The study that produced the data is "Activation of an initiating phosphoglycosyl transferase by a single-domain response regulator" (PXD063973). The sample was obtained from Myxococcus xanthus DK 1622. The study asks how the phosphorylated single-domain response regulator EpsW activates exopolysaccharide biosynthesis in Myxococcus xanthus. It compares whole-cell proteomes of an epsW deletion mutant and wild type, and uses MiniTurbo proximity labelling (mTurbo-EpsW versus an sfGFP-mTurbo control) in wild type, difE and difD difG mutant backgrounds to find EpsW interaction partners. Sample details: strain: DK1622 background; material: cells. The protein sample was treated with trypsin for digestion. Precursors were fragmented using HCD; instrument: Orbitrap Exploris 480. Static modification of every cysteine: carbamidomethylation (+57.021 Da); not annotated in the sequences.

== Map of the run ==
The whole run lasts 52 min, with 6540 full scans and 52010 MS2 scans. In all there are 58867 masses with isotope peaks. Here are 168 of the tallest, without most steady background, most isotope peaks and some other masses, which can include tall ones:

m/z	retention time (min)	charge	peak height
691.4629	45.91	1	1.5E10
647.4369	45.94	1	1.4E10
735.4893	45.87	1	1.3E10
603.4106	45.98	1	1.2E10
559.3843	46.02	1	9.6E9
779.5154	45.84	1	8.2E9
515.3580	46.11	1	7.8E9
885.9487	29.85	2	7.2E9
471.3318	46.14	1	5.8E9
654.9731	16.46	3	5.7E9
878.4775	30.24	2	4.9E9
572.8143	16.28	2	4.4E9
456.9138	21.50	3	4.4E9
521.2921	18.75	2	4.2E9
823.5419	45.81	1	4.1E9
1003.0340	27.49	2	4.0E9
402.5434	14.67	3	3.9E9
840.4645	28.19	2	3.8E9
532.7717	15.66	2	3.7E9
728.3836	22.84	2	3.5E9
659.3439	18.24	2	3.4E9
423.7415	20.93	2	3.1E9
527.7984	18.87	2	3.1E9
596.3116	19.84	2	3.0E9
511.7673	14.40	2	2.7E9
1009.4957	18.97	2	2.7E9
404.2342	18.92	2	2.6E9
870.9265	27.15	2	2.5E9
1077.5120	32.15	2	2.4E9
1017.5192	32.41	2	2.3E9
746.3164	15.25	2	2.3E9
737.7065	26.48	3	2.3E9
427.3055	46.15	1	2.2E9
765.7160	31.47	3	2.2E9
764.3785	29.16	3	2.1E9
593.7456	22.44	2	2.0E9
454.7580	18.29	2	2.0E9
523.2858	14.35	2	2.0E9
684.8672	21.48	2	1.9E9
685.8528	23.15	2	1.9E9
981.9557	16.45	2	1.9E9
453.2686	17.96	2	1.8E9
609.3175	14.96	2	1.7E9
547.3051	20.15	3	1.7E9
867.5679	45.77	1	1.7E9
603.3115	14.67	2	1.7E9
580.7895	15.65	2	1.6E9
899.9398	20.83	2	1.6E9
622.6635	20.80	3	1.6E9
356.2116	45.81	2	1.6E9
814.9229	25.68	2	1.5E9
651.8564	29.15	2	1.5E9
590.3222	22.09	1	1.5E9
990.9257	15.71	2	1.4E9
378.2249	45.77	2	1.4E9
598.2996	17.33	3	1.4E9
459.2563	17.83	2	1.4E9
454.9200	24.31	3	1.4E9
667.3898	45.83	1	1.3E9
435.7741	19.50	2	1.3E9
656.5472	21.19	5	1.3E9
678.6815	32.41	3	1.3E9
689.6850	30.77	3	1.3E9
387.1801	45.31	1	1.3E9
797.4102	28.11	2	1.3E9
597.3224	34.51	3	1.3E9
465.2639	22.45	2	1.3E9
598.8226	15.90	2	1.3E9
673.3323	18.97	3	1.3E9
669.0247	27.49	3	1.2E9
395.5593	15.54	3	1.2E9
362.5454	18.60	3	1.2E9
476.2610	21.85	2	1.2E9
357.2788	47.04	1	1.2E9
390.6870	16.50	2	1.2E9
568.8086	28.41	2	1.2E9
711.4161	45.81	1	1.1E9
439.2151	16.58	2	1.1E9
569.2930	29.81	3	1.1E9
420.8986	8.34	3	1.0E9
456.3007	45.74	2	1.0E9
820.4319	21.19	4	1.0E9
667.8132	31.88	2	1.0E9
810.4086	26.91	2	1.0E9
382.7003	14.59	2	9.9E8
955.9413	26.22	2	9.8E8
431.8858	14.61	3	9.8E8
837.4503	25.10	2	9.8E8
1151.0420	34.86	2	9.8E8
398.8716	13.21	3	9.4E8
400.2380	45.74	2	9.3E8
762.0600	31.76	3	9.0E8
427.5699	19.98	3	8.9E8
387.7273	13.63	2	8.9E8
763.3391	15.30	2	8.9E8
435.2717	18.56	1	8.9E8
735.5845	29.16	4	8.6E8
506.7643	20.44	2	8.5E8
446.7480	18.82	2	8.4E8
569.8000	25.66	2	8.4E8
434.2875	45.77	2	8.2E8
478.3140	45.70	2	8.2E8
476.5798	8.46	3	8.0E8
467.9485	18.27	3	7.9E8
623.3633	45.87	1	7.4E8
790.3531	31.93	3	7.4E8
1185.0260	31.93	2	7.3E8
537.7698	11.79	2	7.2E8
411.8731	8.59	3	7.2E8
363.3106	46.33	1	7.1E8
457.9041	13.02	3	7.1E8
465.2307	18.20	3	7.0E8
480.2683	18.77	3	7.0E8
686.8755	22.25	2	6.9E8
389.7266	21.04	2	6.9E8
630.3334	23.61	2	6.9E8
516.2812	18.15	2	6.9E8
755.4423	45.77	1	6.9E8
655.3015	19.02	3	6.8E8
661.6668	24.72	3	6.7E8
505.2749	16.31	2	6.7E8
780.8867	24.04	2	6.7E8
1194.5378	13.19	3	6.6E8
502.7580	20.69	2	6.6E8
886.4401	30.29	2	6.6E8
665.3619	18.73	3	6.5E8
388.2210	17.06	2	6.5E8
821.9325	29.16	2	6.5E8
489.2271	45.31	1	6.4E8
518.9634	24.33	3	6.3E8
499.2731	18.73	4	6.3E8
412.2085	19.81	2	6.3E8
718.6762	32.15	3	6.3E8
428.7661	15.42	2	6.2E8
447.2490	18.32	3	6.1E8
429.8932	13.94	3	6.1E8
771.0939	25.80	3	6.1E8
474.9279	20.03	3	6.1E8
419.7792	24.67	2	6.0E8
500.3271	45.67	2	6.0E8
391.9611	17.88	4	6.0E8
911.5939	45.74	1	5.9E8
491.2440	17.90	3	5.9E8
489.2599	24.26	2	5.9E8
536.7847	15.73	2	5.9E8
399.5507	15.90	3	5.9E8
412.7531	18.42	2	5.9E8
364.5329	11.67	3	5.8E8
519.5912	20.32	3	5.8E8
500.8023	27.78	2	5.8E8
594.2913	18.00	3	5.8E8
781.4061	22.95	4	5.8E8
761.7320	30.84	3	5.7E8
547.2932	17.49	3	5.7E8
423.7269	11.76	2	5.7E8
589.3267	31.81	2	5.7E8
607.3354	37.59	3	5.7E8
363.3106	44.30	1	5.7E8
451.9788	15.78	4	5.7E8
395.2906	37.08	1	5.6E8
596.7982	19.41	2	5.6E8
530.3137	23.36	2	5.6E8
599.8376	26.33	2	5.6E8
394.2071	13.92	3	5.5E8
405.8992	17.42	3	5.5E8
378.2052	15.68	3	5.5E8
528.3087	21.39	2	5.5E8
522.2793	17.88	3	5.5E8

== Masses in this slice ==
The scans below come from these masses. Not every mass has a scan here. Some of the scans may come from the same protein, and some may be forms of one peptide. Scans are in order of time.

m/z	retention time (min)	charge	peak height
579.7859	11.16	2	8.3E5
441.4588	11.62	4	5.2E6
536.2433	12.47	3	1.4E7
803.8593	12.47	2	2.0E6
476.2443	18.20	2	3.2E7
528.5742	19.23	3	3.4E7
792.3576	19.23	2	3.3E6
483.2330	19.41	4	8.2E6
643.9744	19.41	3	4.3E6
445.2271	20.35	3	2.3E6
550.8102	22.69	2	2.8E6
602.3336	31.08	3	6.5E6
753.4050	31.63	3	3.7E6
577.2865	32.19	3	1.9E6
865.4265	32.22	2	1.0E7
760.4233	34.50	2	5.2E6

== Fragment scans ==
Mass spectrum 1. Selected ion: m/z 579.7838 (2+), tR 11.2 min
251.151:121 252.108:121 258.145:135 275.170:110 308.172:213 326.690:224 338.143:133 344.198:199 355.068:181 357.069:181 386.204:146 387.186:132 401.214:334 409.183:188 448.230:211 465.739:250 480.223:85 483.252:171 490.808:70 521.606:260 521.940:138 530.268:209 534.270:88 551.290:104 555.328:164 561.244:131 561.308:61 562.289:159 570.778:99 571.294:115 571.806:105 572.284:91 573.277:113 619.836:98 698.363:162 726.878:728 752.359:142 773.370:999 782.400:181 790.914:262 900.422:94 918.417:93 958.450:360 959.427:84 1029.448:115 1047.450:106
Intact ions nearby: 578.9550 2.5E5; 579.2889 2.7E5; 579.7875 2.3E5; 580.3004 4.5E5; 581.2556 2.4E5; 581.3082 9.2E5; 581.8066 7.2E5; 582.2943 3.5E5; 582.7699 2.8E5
First choice: SLGQPEAAEEK
Confidence: 90%
Next best: -
From: Tetratricopeptide repeat protein (MXAN_4959, Q1D2K8)
Labelled peaks:
251.151 121 n/a
252.108 121 n/a
258.145 135 b3
275.170 110 n/a
308.172 213 n/a
326.690 224 n/a
338.143 133 n/a
344.198 199 n/a
355.068 181 n/a
357.069 181 n/a
386.204 146 b4
387.186 132 y7²⁺
401.214 334 n/a
409.183 188 n/a
448.230 211 n/a
465.739 250 n/a
480.223 85 n/a
483.252 171 b5
490.808 70 n/a
521.606 260 n/a
521.940 138 n/a
530.268 209 n/a
534.270 88 n/a
551.290 104 n/a
555.328 164 n/a
561.244 131 n/a
561.308 61 n/a
562.289 159 n/a
570.778 99 p-H2O²⁺
571.294 115 n/a
571.806 105 n/a
572.284 91 n/a
573.277 113 n/a
619.836 98 n/a
698.363 162 n/a
726.878 728 n/a
752.359 142 n/a
773.370 999 y7
782.400 181 n/a
790.914 262 n/a
900.422 94 n/a
918.417 93 n/a
958.450 360 y9
959.427 84 n/a
1029.448 115 n/a
1047.450 106 n/a

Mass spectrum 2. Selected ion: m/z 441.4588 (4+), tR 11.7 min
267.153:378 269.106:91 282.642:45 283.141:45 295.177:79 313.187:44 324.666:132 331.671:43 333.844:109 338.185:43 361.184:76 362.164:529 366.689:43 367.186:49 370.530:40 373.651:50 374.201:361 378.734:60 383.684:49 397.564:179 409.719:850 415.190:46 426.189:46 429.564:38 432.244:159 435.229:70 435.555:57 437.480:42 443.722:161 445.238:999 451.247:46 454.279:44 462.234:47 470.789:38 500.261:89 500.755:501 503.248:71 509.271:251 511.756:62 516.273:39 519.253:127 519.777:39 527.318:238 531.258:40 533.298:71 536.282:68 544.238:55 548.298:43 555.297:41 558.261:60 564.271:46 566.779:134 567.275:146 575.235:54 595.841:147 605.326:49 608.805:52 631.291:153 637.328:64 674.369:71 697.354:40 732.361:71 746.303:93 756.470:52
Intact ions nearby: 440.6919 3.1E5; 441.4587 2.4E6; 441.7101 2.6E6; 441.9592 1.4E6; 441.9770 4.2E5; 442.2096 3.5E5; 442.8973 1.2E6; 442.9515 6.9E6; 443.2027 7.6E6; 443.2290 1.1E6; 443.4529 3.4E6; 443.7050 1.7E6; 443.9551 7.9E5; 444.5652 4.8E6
First choice: GNKDESDQAAVDAMRR
Confidence: 99%
Next best: -
From: Fructose-1,6-bisphosphatase (glpX, Q1D3Z7)
Labelled peaks:
267.153 378 y4²⁺
269.106 91 n/a
282.642 45 n/a
283.141 45 b3-NH3
295.177 79 n/a
313.187 44 n/a
324.666 132 y5²⁺
331.671 43 n/a
333.844 109 n/a
338.185 43 n/a
361.184 76 n/a
362.164 529 n/a
366.689 43 n/a
367.186 49 n/a
370.530 40 n/a
373.651 50 b7²⁺
374.201 361 y6²⁺
378.734 60 n/a
383.684 49 n/a
397.564 179 n/a
409.719 850 y7²⁺
415.190 46 b4
426.189 46 n/a
429.564 38 n/a
432.244 159 n/a
435.229 70 n/a
435.555 57 n/a
437.480 42 n/a
443.722 161 n/a
445.238 999 y8²⁺
451.247 46 n/a
454.279 44 n/a
462.234 47 n/a
470.789 38 n/a
500.261 89 y9-H2O²⁺
500.755 501 y9-NH3²⁺
503.248 71 n/a
509.271 251 y9²⁺
511.756 62 n/a
516.273 39 y4-NH3
519.253 127 n/a
519.777 39 n/a
527.318 238 n/a
531.258 40 y14³⁺
533.298 71 y4
536.282 68 n/a
544.238 55 b5
548.298 43 n/a
555.297 41 n/a
558.261 60 n/a
564.271 46 n/a
566.779 134 y10²⁺
567.275 146 n/a
575.235 54 n/a
595.841 147 n/a
605.326 49 n/a
608.805 52 n/a
631.291 153 y5-NH3
637.328 64 n/a
674.369 71 n/a
697.354 40 n/a
732.361 71 n/a
746.303 93 b7
756.470 52 n/a

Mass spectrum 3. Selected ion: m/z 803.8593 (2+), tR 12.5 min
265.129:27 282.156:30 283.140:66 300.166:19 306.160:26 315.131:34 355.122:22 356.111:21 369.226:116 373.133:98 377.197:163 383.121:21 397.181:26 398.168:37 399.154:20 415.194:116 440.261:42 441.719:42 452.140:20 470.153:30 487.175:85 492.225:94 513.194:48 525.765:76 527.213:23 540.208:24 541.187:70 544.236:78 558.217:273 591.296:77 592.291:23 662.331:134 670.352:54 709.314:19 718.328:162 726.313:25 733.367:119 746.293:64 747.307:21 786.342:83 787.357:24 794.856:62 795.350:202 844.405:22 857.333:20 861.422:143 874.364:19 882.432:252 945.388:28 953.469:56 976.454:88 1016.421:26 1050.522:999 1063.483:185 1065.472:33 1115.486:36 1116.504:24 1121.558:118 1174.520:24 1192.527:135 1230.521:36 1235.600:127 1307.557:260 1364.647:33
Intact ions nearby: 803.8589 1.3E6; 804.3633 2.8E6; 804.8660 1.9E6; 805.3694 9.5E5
Against scan 2, the neutral mass is about 156.10 Da lighter. Shared peaks include scan 2's b4, b5 and b7. Shifted by that mass: that scan's y4 to 377.197 (y3 here).
First choice: GNKDESDQAAVDAMR
Confidence: 99%
Next best: -
From: Fructose-1,6-bisphosphatase (glpX, Q1D3Z7)
Labelled peaks:
265.129 27 n/a
282.156 30 b3-H2O
283.140 66 b3-NH3
300.166 19 b3
306.160 26 y2
315.131 34 internal DQA
355.122 22 n/a
356.111 21 n/a
369.226 116 n/a
373.133 98 n/a
377.197 163 y3
383.121 21 n/a
397.181 26 b4-H2O
398.168 37 b4-NH3
399.154 20 n/a
415.194 116 b4
440.261 42 n/a
441.719 42 n/a
452.140 20 n/a
470.153 30 n/a
487.175 85 n/a
492.225 94 y4
513.194 48 n/a
525.765 76 n/a
527.213 23 b5-NH3
540.208 24 n/a
541.187 70 n/a
544.236 78 b5
558.217 273 n/a
591.296 77 y5
592.291 23 n/a
662.331 134 y6
670.352 54 n/a
709.314 19 y13-H2O²⁺
718.328 162 y13²⁺
726.313 25 n/a
733.367 119 y7
746.293 64 b7
747.307 21 n/a
786.342 83 n/a
787.357 24 n/a
794.856 62 p-H2O²⁺
795.350 202 p-NH3²⁺
844.405 22 y8-NH3
857.333 20 b8-NH3
861.422 143 y8
874.364 19 b8
882.432 252 n/a
945.388 28 b9
953.469 56 n/a
976.454 88 y9
1016.421 26 b10
1050.522 999 n/a
1063.483 185 y10
1065.472 33 n/a
1115.486 36 b11
1116.504 24 n/a
1121.558 118 n/a
1174.520 24 y11-H2O
1192.527 135 y11
1230.521 36 b12
1235.600 127 n/a
1307.557 260 y12
1364.647 33 n/a

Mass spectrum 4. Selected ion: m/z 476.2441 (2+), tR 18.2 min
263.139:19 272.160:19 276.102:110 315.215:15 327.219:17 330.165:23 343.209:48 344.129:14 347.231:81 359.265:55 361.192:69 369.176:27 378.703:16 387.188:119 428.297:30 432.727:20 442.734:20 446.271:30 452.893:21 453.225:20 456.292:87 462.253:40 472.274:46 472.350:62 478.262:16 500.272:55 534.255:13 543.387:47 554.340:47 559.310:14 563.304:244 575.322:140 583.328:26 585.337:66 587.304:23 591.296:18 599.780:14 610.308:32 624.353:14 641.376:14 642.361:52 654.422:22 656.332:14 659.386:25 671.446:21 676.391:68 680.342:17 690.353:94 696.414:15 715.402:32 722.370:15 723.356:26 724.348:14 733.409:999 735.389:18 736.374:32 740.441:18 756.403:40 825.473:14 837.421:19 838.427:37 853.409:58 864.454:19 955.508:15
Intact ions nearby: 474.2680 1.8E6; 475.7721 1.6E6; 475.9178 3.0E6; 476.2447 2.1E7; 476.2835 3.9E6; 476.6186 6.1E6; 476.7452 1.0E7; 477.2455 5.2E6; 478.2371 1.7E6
First choice: SMGITDISK
Confidence: 99%
Next best: -
From: Fructose-1,6-bisphosphatase (glpX, Q1D3Z7)
Labelled peaks:
263.139 19 n/a
272.160 19 internal GIT
276.102 110 b3
315.215 15 n/a
327.219 17 n/a
330.165 23 internal ITD
343.209 48 n/a
344.129 14 n/a
347.231 81 y3
359.265 55 n/a
361.192 69 n/a
369.176 27 n/a
378.703 16 n/a
387.188 119 internal GITD
428.297 30 n/a
432.727 20 y8²⁺
442.734 20 n/a
446.271 30 n/a
452.893 21 n/a
453.225 20 n/a
456.292 87 n/a
462.253 40 y4
472.274 46 n/a
472.350 62 n/a
478.262 16 n/a
500.272 55 n/a
534.255 13 n/a
543.387 47 n/a
554.340 47 n/a
559.310 14 n/a
563.304 244 y5
575.322 140 n/a
583.328 26 n/a
585.337 66 n/a
587.304 23 n/a
591.296 18 n/a
599.780 14 n/a
610.308 32 n/a
624.353 14 n/a
641.376 14 n/a
642.361 52 n/a
654.422 22 n/a
656.332 14 n/a
659.386 25 n/a
671.446 21 n/a
676.391 68 y6
680.342 17 n/a
690.353 94 n/a
696.414 15 n/a
715.402 32 y7-H2O
722.370 15 n/a
723.356 26 n/a
724.348 14 n/a
733.409 999 y7
735.389 18 n/a
736.374 32 n/a
740.441 18 n/a
756.403 40 n/a
825.473 14 n/a
837.421 19 n/a
838.427 37 n/a
853.409 58 n/a
864.454 19 y8
955.508 15 n/a
Another precursor seems to contribute: SRVIEGNQALLVK (3+, m/z 476.28): b3 343.209, y3 359.265, b4 456.292, y4 472.350, y5 543.387, b5 585.337, b6 642.361, y6 671.446, b7 756.403

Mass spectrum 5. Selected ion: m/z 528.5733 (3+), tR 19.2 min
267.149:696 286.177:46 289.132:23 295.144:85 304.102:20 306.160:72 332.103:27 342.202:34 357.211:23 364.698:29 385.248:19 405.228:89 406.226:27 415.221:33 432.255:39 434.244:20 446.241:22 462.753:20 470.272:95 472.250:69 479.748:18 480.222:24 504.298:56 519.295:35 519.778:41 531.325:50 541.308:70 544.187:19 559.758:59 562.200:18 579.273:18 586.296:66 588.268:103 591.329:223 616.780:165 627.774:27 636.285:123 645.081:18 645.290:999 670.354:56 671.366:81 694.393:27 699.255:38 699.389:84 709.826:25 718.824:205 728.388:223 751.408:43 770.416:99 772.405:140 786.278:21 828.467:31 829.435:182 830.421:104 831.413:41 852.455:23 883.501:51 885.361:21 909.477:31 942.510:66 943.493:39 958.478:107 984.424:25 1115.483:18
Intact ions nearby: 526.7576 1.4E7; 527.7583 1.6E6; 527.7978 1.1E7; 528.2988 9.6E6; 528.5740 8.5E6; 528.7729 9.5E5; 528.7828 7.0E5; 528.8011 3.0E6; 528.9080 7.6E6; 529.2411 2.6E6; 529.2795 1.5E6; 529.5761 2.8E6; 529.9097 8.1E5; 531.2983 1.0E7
First choice: FFGGGCETHSVVMR
Confidence: 99%
Next best: -
From: Fructose-1,6-bisphosphatase (glpX, Q1D3Z7)
Labelled peaks:
267.149 696 a2
286.177 46 internal SVV
289.132 23 y2-NH3
295.144 85 b2
304.102 20 n/a
306.160 72 y2
332.103 27 internal GGGC
342.202 34 n/a
357.211 23 n/a
364.698 29 y6²⁺
385.248 19 n/a
405.228 89 y3
406.226 27 n/a
415.221 33 y7²⁺
432.255 39 n/a
434.244 20 n/a
446.241 22 n/a
462.753 20 n/a
470.272 95 n/a
472.250 69 n/a
479.748 18 n/a
480.222 24 n/a
504.298 56 y4
519.295 35 n/a
519.778 41 n/a
531.325 50 n/a
541.308 70 n/a
544.187 19 n/a
559.758 59 y9²⁺
562.200 18 n/a
579.273 18 n/a
586.296 66 n/a
588.268 103 y10²⁺
591.329 223 y5
616.780 165 y11²⁺
627.774 27 n/a
636.285 123 y12-H2O²⁺
645.081 18 n/a
645.290 999 y12²⁺
670.354 56 n/a
671.366 81 n/a
694.393 27 n/a
699.255 38 n/a
699.389 84 n/a
709.826 25 y13-H2O²⁺
718.824 205 y13²⁺
728.388 223 y6
751.408 43 n/a
770.416 99 n/a
772.405 140 n/a
786.278 21 n/a
828.467 31 n/a
829.435 182 y7
830.421 104 n/a
831.413 41 n/a
852.455 23 n/a
883.501 51 n/a
885.361 21 n/a
909.477 31 n/a
942.510 66 n/a
943.493 39 n/a
958.478 107 y8
984.424 25 n/a
1115.483 18 n/a

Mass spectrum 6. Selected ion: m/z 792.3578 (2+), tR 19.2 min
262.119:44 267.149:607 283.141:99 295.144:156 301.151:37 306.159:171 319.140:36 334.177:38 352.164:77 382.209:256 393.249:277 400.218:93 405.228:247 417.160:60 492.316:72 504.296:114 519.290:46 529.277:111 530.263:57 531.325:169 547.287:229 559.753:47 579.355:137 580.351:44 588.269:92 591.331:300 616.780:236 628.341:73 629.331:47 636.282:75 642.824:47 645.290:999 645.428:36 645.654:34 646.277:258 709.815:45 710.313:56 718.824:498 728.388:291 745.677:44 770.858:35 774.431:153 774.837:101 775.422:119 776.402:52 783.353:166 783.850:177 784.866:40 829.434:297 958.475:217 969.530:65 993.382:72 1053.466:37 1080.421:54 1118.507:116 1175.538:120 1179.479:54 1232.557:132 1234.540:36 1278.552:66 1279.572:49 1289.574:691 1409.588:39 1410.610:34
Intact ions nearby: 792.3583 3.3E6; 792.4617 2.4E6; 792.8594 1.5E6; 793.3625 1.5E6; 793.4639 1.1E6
Same neutral mass as scan 5, in a different charge state and at about the same time. Shared peaks include scan 5's y6, y7, y8, y9²⁺, y10²⁺, y11²⁺, y12²⁺ and y13²⁺.
First choice: FFGGGCETHSVVMR
Confidence: 99%
Next best: -
From: Fructose-1,6-bisphosphatase (glpX, Q1D3Z7)
Labelled peaks:
262.119 44 internal FGG
267.149 607 a2
283.141 99 n/a
295.144 156 b2
301.151 37 n/a
306.159 171 y2
319.140 36 internal FGGG
334.177 38 n/a
352.164 77 b3
382.209 256 n/a
393.249 277 n/a
400.218 93 n/a
405.228 247 y3
417.160 60 n/a
492.316 72 n/a
504.296 114 y4
519.290 46 n/a
529.277 111 n/a
530.263 57 n/a
531.325 169 n/a
547.287 229 n/a
559.753 47 y9²⁺
579.355 137 n/a
580.351 44 n/a
588.269 92 y10²⁺
591.331 300 y5
616.780 236 y11²⁺
628.341 73 n/a
629.331 47 n/a
636.282 75 y12-H2O²⁺
642.824 47 n/a
645.290 999 y12²⁺
645.428 36 n/a
645.654 34 n/a
646.277 258 n/a
709.815 45 y13-H2O²⁺
710.313 56 y13-NH3²⁺
718.824 498 y13²⁺
728.388 291 y6
745.677 44 n/a
770.858 35 n/a
774.431 153 n/a
774.837 101 n/a
775.422 119 n/a
776.402 52 n/a
783.353 166 p-H2O²⁺
783.850 177 p-NH3²⁺
784.866 40 n/a
829.434 297 y7
958.475 217 y8
969.530 65 n/a
993.382 72 b9
1053.466 37 n/a
1080.421 54 b10
1118.507 116 y9
1175.538 120 y10
1179.479 54 b11
1232.557 132 y11
1234.540 36 n/a
1278.552 66 b12
1279.572 49 n/a
1289.574 691 y12
1409.588 39 b13
1410.610 34 n/a

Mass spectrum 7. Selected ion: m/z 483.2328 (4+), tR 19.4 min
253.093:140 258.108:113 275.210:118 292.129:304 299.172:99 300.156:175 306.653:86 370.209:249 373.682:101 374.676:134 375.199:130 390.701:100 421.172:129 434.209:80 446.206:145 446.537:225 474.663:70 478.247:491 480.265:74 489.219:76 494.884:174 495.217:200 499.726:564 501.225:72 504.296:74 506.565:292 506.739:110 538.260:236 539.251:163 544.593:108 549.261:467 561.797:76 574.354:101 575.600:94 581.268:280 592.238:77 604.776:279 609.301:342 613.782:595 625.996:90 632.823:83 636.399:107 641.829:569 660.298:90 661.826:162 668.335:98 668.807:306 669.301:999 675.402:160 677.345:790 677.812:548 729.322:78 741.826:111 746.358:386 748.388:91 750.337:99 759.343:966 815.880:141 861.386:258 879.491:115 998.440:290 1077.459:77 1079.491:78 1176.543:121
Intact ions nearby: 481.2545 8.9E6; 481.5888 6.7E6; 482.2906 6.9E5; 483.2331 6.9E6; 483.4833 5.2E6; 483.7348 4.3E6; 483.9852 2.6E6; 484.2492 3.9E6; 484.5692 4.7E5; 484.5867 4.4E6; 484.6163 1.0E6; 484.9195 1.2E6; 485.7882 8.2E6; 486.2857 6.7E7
First choice: AVELYQEVHDHAYEAR
Confidence: 99%
Next best: -
From: Tetratricopeptide repeat protein (MXAN_4959, Q1D2K8)
Labelled peaks:
253.093 140 internal HD
258.108 113 internal QE
275.210 118 n/a
292.129 304 internal YQ
299.172 99 n/a
300.156 175 b3
306.653 86 n/a
370.209 249 n/a
373.682 101 y6²⁺
374.676 134 n/a
375.199 130 y3
390.701 100 n/a
421.172 129 internal YQE
434.209 80 n/a
446.206 145 n/a
446.537 225 n/a
474.663 70 n/a
478.247 491 n/a
480.265 74 n/a
489.219 76 internal VHDH
494.884 174 n/a
495.217 200 n/a
499.726 564 y8²⁺
501.225 72 n/a
504.296 74 n/a
506.565 292 y12³⁺
506.739 110 n/a
538.260 236 y4
539.251 163 n/a
544.593 108 n/a
549.261 467 y9²⁺
561.797 76 n/a
574.354 101 n/a
575.600 94 n/a
581.268 280 n/a
592.238 77 n/a
604.776 279 y10-H2O²⁺
609.301 342 y5
613.782 595 y10²⁺
625.996 90 n/a
632.823 83 n/a
636.399 107 n/a
641.829 569 n/a
660.298 90 n/a
661.826 162 n/a
668.335 98 n/a
668.807 306 y11-H2O²⁺
669.301 999 y11-NH3²⁺
675.402 160 n/a
677.345 790 n/a
677.812 548 y11²⁺
729.322 78 n/a
741.826 111 n/a
746.358 386 y6
748.388 91 n/a
750.337 99 y12-H2O²⁺
759.343 966 y12²⁺
815.880 141 y13²⁺
861.386 258 y7
879.491 115 n/a
998.440 290 y8
1077.459 77 n/a
1079.491 78 n/a
1176.543 121 n/a

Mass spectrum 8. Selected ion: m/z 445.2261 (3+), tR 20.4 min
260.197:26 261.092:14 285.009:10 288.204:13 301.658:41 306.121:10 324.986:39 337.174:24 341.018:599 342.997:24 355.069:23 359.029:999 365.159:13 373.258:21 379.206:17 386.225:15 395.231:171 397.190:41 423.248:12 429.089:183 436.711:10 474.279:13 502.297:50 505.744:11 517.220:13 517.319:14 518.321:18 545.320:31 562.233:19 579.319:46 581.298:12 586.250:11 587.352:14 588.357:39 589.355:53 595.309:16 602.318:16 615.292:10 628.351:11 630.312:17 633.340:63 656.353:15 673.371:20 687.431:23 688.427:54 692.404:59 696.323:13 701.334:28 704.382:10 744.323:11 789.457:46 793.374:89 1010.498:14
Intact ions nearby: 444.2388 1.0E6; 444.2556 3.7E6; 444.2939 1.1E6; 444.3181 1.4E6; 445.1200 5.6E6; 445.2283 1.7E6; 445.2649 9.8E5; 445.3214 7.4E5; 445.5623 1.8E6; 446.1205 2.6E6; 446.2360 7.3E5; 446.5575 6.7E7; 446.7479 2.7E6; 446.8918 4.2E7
First choice: MDRNLAMEVVR
Confidence: 60%
Next best: -
From: Fructose-1,6-bisphosphatase (glpX, Q1D3Z7), if the peptide is right
Labelled peaks:
260.197 26 n/a
261.092 14 n/a
285.009 10 n/a
288.204 13 n/a
301.658 41 n/a
306.121 10 n/a
324.986 39 n/a
337.174 24 n/a
341.018 599 n/a
342.997 24 n/a
355.069 23 n/a
359.029 999 n/a
365.159 13 n/a
373.258 21 y3
379.206 17 n/a
386.225 15 n/a
395.231 171 n/a
397.190 41 n/a
423.248 12 n/a
429.089 183 n/a
436.711 10 n/a
474.279 13 n/a
502.297 50 y4
505.744 11 n/a
517.220 13 b4
517.319 14 n/a
518.321 18 n/a
545.320 31 n/a
562.233 19 n/a
579.319 46 n/a
581.298 12 n/a
586.250 11 n/a
587.352 14 n/a
588.357 39 n/a
589.355 53 n/a
595.309 16 n/a
602.318 16 n/a
615.292 10 n/a
628.351 11 n/a
630.312 17 b5
633.340 63 y5
656.353 15 n/a
673.371 20 n/a
687.431 23 n/a
688.427 54 n/a
692.404 59 n/a
696.323 13 n/a
701.334 28 b6
704.382 10 y6
744.323 11 n/a
789.457 46 n/a
793.374 89 n/a
1010.498 14 n/a

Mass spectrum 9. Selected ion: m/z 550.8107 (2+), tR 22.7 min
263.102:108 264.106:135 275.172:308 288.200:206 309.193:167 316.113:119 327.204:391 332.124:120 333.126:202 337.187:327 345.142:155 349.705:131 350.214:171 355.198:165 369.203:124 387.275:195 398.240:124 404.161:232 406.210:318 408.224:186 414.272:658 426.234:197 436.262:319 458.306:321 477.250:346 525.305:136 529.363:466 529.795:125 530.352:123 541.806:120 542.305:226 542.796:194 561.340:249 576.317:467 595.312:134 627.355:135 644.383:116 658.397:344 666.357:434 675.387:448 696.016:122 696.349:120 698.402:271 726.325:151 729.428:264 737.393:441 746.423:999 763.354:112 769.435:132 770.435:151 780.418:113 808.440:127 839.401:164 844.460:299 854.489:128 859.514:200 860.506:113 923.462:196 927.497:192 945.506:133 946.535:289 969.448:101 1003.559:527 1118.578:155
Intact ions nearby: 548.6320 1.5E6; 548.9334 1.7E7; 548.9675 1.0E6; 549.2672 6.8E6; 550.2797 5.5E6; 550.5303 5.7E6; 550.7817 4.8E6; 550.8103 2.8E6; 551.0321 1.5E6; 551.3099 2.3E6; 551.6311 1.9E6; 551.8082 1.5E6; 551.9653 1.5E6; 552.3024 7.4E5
First choice: PGSIAVVAMAGK
Confidence: 99%
Next best: -
From: Fructose-1,6-bisphosphatase (glpX, Q1D3Z7)
Labelled peaks:
263.102 108 n/a
264.106 135 n/a
275.172 308 y3
288.200 206 n/a
309.193 167 n/a
316.113 119 n/a
327.204 391 a4
332.124 120 n/a
333.126 202 n/a
337.187 327 b4-H2O
345.142 155 n/a
349.705 131 n/a
350.214 171 n/a
355.198 165 b4
369.203 124 n/a
387.275 195 n/a
398.240 124 a5
404.161 232 n/a
406.210 318 y4
408.224 186 b5-H2O
414.272 658 n/a
426.234 197 b5
436.262 319 n/a
458.306 321 n/a
477.250 346 y5
525.305 136 b6
529.363 466 n/a
529.795 125 n/a
530.352 123 n/a
541.806 120 p-H2O²⁺
542.305 226 p-NH3²⁺
542.796 194 n/a
561.340 249 n/a
576.317 467 y6
595.312 134 n/a
627.355 135 n/a
644.383 116 n/a
658.397 344 n/a
666.357 434 n/a
675.387 448 y7
696.016 122 n/a
696.349 120 n/a
698.402 271 n/a
726.325 151 n/a
729.428 264 n/a
737.393 441 n/a
746.423 999 y8
763.354 112 n/a
769.435 132 n/a
770.435 151 n/a
780.418 113 n/a
808.440 127 b9-H2O
839.401 164 n/a
844.460 299 n/a
854.489 128 n/a
859.514 200 y9
860.506 113 n/a
923.462 196 n/a
927.497 192 n/a
945.506 133 n/a
946.535 289 y10
969.448 101 n/a
1003.559 527 y11
1118.578 155 n/a

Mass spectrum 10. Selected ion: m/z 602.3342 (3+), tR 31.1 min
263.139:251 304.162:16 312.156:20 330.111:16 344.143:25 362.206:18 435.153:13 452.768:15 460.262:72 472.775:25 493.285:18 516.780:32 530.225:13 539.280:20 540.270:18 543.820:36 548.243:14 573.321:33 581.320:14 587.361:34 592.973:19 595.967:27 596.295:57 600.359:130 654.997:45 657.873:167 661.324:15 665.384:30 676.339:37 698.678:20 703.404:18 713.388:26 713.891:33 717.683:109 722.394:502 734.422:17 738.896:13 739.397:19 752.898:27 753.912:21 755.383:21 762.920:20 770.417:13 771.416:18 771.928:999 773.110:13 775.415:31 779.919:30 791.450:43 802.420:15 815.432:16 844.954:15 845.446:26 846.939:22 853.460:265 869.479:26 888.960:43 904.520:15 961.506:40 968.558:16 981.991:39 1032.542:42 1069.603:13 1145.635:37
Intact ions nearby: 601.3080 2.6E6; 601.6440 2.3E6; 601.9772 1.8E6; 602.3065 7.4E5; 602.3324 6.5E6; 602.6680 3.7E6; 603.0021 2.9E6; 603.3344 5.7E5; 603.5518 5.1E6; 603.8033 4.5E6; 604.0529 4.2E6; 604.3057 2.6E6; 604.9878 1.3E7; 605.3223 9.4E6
First choice: VYVEDLTVVVLDRER
Confidence: 99%
Next best: -
From: Fructose-1,6-bisphosphatase (glpX, Q1D3Z7)
Labelled peaks:
263.139 251 b2
304.162 16 y2
312.156 20 n/a
330.111 16 n/a
344.143 25 internal VED
362.206 18 b3
435.153 13 n/a
452.768 15 n/a
460.262 72 y3
472.775 25 n/a
493.285 18 n/a
516.780 32 n/a
530.225 13 n/a
539.280 20 n/a
540.270 18 n/a
543.820 36 y9²⁺
548.243 14 n/a
573.321 33 n/a
581.320 14 n/a
587.361 34 n/a
592.973 19 n/a
595.967 27 n/a
596.295 57 n/a
600.359 130 y10²⁺
654.997 45 n/a
657.873 167 y11²⁺
661.324 15 n/a
665.384 30 n/a
676.339 37 n/a
698.678 20 n/a
703.404 18 n/a
713.388 26 y12-H2O²⁺
713.891 33 y12-H2O²⁺ M+1
717.683 109 n/a
722.394 502 y12²⁺
734.422 17 n/a
738.896 13 n/a
739.397 19 n/a
752.898 27 n/a
753.912 21 n/a
755.383 21 n/a
762.920 20 y13-H2O²⁺
770.417 13 y6-NH3
771.416 18 n/a
771.928 999 y13²⁺
773.110 13 n/a
775.415 31 n/a
779.919 30 n/a
791.450 43 n/a
802.420 15 n/a
815.432 16 n/a
844.954 15 y14-NH3²⁺
845.446 26 n/a
846.939 22 n/a
853.460 265 y14²⁺
869.479 26 y7-NH3
888.960 43 n/a
904.520 15 n/a
961.506 40 n/a
968.558 16 y8-NH3
981.991 39 n/a
1032.542 42 n/a
1069.603 13 y9-NH3
1145.635 37 n/a
Another precursor seems to contribute: LSEM(+15.99)ALLASVVHTYQK (3+, m/z 602.65): y4 539.280, b6 661.324, y5 676.339, y6 775.415, b8 845.446, y8 961.506, y9 1032.542, y10 1145.635

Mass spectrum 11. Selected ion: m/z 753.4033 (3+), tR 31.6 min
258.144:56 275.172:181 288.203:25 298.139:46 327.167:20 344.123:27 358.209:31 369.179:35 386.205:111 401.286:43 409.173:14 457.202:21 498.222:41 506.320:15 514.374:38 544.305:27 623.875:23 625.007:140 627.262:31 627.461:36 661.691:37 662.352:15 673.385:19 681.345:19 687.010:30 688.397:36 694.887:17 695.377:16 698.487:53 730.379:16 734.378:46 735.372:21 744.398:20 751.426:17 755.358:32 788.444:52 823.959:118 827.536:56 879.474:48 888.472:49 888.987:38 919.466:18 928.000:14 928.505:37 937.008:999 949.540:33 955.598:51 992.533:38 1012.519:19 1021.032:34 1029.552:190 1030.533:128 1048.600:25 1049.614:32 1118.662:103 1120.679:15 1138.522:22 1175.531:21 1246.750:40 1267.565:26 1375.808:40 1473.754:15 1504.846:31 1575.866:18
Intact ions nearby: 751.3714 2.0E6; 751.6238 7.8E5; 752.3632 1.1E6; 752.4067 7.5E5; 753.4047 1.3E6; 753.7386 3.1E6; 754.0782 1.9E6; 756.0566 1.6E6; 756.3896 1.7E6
Compared with scan 1, the neutral mass is about 1099.64 Da heavier. Shared peaks include that scan's b3 and b4. Moved by the same mass, divided by the ion's charge: that scan's y7²⁺ to 937.008 (y16²⁺ here).
First choice: SLGQPEAAEEKYQEALILLR
Confidence: 99%
Next best: -
From: Tetratricopeptide repeat protein (MXAN_4959, Q1D2K8)
Labelled peaks:
258.144 56 b3
275.172 181 n/a
288.203 25 y2
298.139 46 internal PEA
327.167 20 n/a
344.123 27 n/a
358.209 31 a4
369.179 35 b4-NH3
386.205 111 b4
401.286 43 y3
409.173 14 n/a
457.202 21 n/a
498.222 41 internal PEAAE
506.320 15 n/a
514.374 38 y4
544.305 27 n/a
623.875 23 y10²⁺
625.007 140 n/a
627.262 31 internal PEAAEE
627.461 36 y5
661.691 37 n/a
662.352 15 n/a
673.385 19 n/a
681.345 19 n/a
687.010 30 n/a
688.397 36 y11²⁺
694.887 17 n/a
695.377 16 n/a
698.487 53 y6
730.379 16 n/a
734.378 46 n/a
735.372 21 n/a
744.398 20 y12-NH3²⁺
751.426 17 n/a
755.358 32 n/a
788.444 52 y13²⁺
823.959 118 y14²⁺
827.536 56 y7
879.474 48 y15-H2O²⁺
888.472 49 y15²⁺
888.987 38 n/a
919.466 18 n/a
928.000 14 y16-H2O²⁺
928.505 37 y16-NH3²⁺
937.008 999 y16²⁺
949.540 33 n/a
955.598 51 y8
992.533 38 y17-NH3²⁺
1012.519 19 n/a
1021.032 34 y18-NH3²⁺
1029.552 190 y18²⁺
1030.533 128 n/a
1048.600 25 n/a
1049.614 32 n/a
1118.662 103 y9
1120.679 15 n/a
1138.522 22 n/a
1175.531 21 n/a
1246.750 40 y10
1267.565 26 n/a
1375.808 40 y11
1473.754 15 n/a
1504.846 31 y12
1575.866 18 y13

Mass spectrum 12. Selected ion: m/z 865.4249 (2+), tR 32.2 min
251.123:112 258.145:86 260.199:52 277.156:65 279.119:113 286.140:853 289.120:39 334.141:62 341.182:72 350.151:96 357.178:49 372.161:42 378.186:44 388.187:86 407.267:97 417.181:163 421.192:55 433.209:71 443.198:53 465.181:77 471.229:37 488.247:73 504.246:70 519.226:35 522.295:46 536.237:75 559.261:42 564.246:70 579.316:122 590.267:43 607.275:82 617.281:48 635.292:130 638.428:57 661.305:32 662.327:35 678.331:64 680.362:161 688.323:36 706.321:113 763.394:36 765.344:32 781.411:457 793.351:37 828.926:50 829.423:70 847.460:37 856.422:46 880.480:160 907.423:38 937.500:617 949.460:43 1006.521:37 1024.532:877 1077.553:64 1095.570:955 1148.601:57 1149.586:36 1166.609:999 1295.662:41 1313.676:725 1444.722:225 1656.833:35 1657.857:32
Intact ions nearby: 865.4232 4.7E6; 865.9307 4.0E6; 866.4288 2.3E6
First choice: GEVMFAASGVTTGDFLK
Confidence: 99%
Next best: -
From: Fructose-1,6-bisphosphatase (glpX, Q1D3Z7)
Labelled peaks:
251.123 112 internal MF-CO
258.145 86 a3
260.199 52 y2
277.156 65 n/a
279.119 113 internal MF
286.140 853 b3
289.120 39 n/a
334.141 62 n/a
341.182 72 n/a
350.151 96 internal MFA
357.178 49 n/a
372.161 42 n/a
378.186 44 internal VMF
388.187 86 n/a
407.267 97 y3
417.181 163 b4
421.192 55 internal MFAA
433.209 71 internal GDFL
443.198 53 n/a
465.181 77 n/a
471.229 37 n/a
488.247 73 n/a
504.246 70 n/a
519.226 35 n/a
522.295 46 y4
536.237 75 n/a
559.261 42 n/a
564.246 70 b5
579.316 122 y5
590.267 43 n/a
607.275 82 n/a
617.281 48 b6-H2O
635.292 130 b6
638.428 57 n/a
661.305 32 n/a
662.327 35 n/a
678.331 64 a7
680.362 161 y6
688.323 36 n/a
706.321 113 b7
763.394 36 y7-H2O
765.344 32 n/a
781.411 457 y7
793.351 37 b8
828.926 50 n/a
829.423 70 n/a
847.460 37 n/a
856.422 46 p-H2O²⁺
880.480 160 y8
907.423 38 n/a
937.500 617 y9
949.460 43 n/a
1006.521 37 y10-H2O
1024.532 877 y10
1077.553 64 y11-H2O
1095.570 955 y11
1148.601 57 y12-H2O
1149.586 36 y12-NH3
1166.609 999 y12
1295.662 41 y13-H2O
1313.676 725 y13
1444.722 225 y14
1656.833 35 n/a
1657.857 32 n/a

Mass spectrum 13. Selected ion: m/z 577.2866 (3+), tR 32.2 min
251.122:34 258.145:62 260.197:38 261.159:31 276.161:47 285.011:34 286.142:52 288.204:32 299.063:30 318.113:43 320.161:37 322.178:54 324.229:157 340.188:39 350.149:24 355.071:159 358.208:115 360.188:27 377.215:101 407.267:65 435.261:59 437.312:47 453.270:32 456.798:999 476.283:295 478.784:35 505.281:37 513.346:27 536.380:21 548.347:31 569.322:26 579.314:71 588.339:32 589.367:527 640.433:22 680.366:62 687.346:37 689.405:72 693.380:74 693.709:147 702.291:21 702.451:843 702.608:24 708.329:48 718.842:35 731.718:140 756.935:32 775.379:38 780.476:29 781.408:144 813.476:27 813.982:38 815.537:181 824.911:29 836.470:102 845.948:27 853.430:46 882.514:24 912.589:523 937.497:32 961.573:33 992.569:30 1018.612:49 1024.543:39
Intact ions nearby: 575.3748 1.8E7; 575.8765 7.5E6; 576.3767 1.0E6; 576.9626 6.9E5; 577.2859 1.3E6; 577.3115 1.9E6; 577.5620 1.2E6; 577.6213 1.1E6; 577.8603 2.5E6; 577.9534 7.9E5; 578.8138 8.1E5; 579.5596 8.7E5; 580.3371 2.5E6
The same neutral mass as scan 12, in a different charge state and at about the same time. Recurring here: that scan's b3, y2, y3, y5, y6, y7, y9 and y10.
First choice: GEVMFAASGVTTGDFLK
Confidence: 90%
Next best: -
From: Fructose-1,6-bisphosphatase (glpX, Q1D3Z7)
Labelled peaks:
251.122 34 n/a
258.145 62 a3
260.197 38 y2
261.159 31 n/a
276.161 47 n/a
285.011 34 n/a
286.142 52 b3
288.204 32 n/a
299.063 30 n/a
318.113 43 n/a
320.161 37 n/a
322.178 54 n/a
324.229 157 n/a
340.188 39 n/a
350.149 24 n/a
355.071 159 n/a
358.208 115 n/a
360.188 27 n/a
377.215 101 n/a
407.267 65 y3
435.261 59 n/a
437.312 47 n/a
453.270 32 n/a
456.798 999 n/a
476.283 295 n/a
478.784 35 n/a
505.281 37 n/a
513.346 27 n/a
536.380 21 n/a
548.347 31 n/a
569.322 26 n/a
579.314 71 y5
588.339 32 n/a
589.367 527 n/a
640.433 22 n/a
680.366 62 y6
687.346 37 n/a
689.405 72 n/a
693.380 74 n/a
693.709 147 n/a
702.291 21 n/a
702.451 843 n/a
702.608 24 n/a
708.329 48 n/a
718.842 35 n/a
731.718 140 n/a
756.935 32 n/a
775.379 38 n/a
780.476 29 n/a
781.408 144 y7
813.476 27 n/a
813.982 38 n/a
815.537 181 n/a
824.911 29 n/a
836.470 102 n/a
845.948 27 n/a
853.430 46 n/a
882.514 24 n/a
912.589 523 n/a
937.497 32 y9
961.573 33 n/a
992.569 30 n/a
1018.612 49 n/a
1024.543 39 y10
Another precursor seems to contribute: ELPIIIVTTR (2+, m/z 577.86): b3 340.188, y3 377.215, b4 453.270, y4 476.283, y5 589.367, y6 702.451, y7 815.537, y8 912.589

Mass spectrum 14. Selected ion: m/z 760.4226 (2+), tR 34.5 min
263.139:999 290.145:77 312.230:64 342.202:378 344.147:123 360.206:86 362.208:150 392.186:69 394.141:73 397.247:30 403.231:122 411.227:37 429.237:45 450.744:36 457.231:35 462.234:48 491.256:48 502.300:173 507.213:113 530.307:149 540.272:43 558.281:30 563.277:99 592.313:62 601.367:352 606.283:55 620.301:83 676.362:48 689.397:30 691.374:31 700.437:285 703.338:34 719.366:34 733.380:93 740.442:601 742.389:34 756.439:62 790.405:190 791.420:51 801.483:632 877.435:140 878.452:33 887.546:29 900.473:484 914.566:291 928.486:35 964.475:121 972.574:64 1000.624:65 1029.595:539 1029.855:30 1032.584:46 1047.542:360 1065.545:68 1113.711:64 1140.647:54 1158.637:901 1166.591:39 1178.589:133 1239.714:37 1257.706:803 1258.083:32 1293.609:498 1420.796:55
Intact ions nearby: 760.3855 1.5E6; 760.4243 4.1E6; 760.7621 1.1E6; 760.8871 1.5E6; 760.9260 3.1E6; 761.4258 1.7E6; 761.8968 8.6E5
First choice: VYVEDLTVVVLDR
Confidence: 99%
Next best: -
From: Fructose-1,6-bisphosphatase (glpX, Q1D3Z7)
Labelled peaks:
263.139 999 b2
290.145 77 y2
312.230 64 internal VVL
342.202 378 n/a
344.147 123 internal VED
360.206 86 n/a
362.208 150 b3
392.186 69 n/a
394.141 73 n/a
397.247 30 n/a
403.231 122 y3
411.227 37 n/a
429.237 45 internal DLTV
450.744 36 n/a
457.231 35 internal VEDL
462.234 48 n/a
491.256 48 b4
502.300 173 y4
507.213 113 internal YVED
530.307 149 n/a
540.272 43 n/a
558.281 30 n/a
563.277 99 n/a
592.313 62 n/a
601.367 352 y5
606.283 55 b5
620.301 83 n/a
676.362 48 n/a
689.397 30 n/a
691.374 31 n/a
700.437 285 y6
703.338 34 n/a
719.366 34 b6
733.380 93 n/a
740.442 601 n/a
742.389 34 n/a
756.439 62 n/a
790.405 190 n/a
791.420 51 n/a
801.483 632 y7
877.435 140 n/a
878.452 33 n/a
887.546 29 n/a
900.473 484 n/a
914.566 291 y8
928.486 35 n/a
964.475 121 n/a
972.574 64 n/a
1000.624 65 n/a
1029.595 539 y9
1029.855 30 n/a
1032.584 46 n/a
1047.542 360 n/a
1065.545 68 n/a
1113.711 64 n/a
1140.647 54 n/a
1158.637 901 y10
1166.591 39 n/a
1178.589 133 n/a
1239.714 37 n/a
1257.706 803 y11
1258.083 32 n/a
1293.609 498 n/a
1420.796 55 n/a
Another precursor seems to contribute: IIDMFCPIGLGQR (2+, m/z 760.39): b3 342.202, y5 530.307, y7 740.442, y8 900.473, y9 1047.542, y10 1178.589, y11 1293.609

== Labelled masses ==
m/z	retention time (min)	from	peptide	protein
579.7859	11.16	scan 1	SLGQPEAAEEK	Tetratricopeptide repeat protein (Q1D2K8)
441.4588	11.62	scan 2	GNKDESDQAAVDAMRR	glpX
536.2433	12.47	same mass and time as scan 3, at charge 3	GNKDESDQAAVDAMR	glpX
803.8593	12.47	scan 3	GNKDESDQAAVDAMR	glpX
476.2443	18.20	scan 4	SMGITDISK	glpX
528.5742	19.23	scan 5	FFGGGCETHSVVMR	glpX
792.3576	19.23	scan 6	FFGGGCETHSVVMR	glpX
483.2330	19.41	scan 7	AVELYQEVHDHAYEAR	Tetratricopeptide repeat protein (Q1D2K8)
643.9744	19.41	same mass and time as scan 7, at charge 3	AVELYQEVHDHAYEAR	Tetratricopeptide repeat protein (Q1D2K8)
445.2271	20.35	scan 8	MDRNLAMEVVR (uncertain)	glpX, if the peptide is right
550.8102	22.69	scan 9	PGSIAVVAMAGK	glpX
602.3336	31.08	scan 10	VYVEDLTVVVLDRER	glpX
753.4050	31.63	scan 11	SLGQPEAAEEKYQEALILLR	Tetratricopeptide repeat protein (Q1D2K8)
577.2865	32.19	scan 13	GEVMFAASGVTTGDFLK	glpX
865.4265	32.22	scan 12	GEVMFAASGVTTGDFLK	glpX
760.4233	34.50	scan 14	VYVEDLTVVVLDR	glpX

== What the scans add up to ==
- Scans 1, 7 and 11: 3 peptides of Tetratricopeptide repeat protein (MXAN_4959, Q1D2K8). These scans cover residues 129-148 and 223-238 of its 291 residues.
- Scans 2, 3, 4, 5, 6, 9, 10, 12, 13 and 14: 8 peptides of Fructose-1,6-bisphosphatase (glpX, Q1D3Z7). These scans cover residues 27-42, 100-111, 154-168, 247-255, 265-281 and 285-298 of its 321 residues. Scan 8 may belong here too.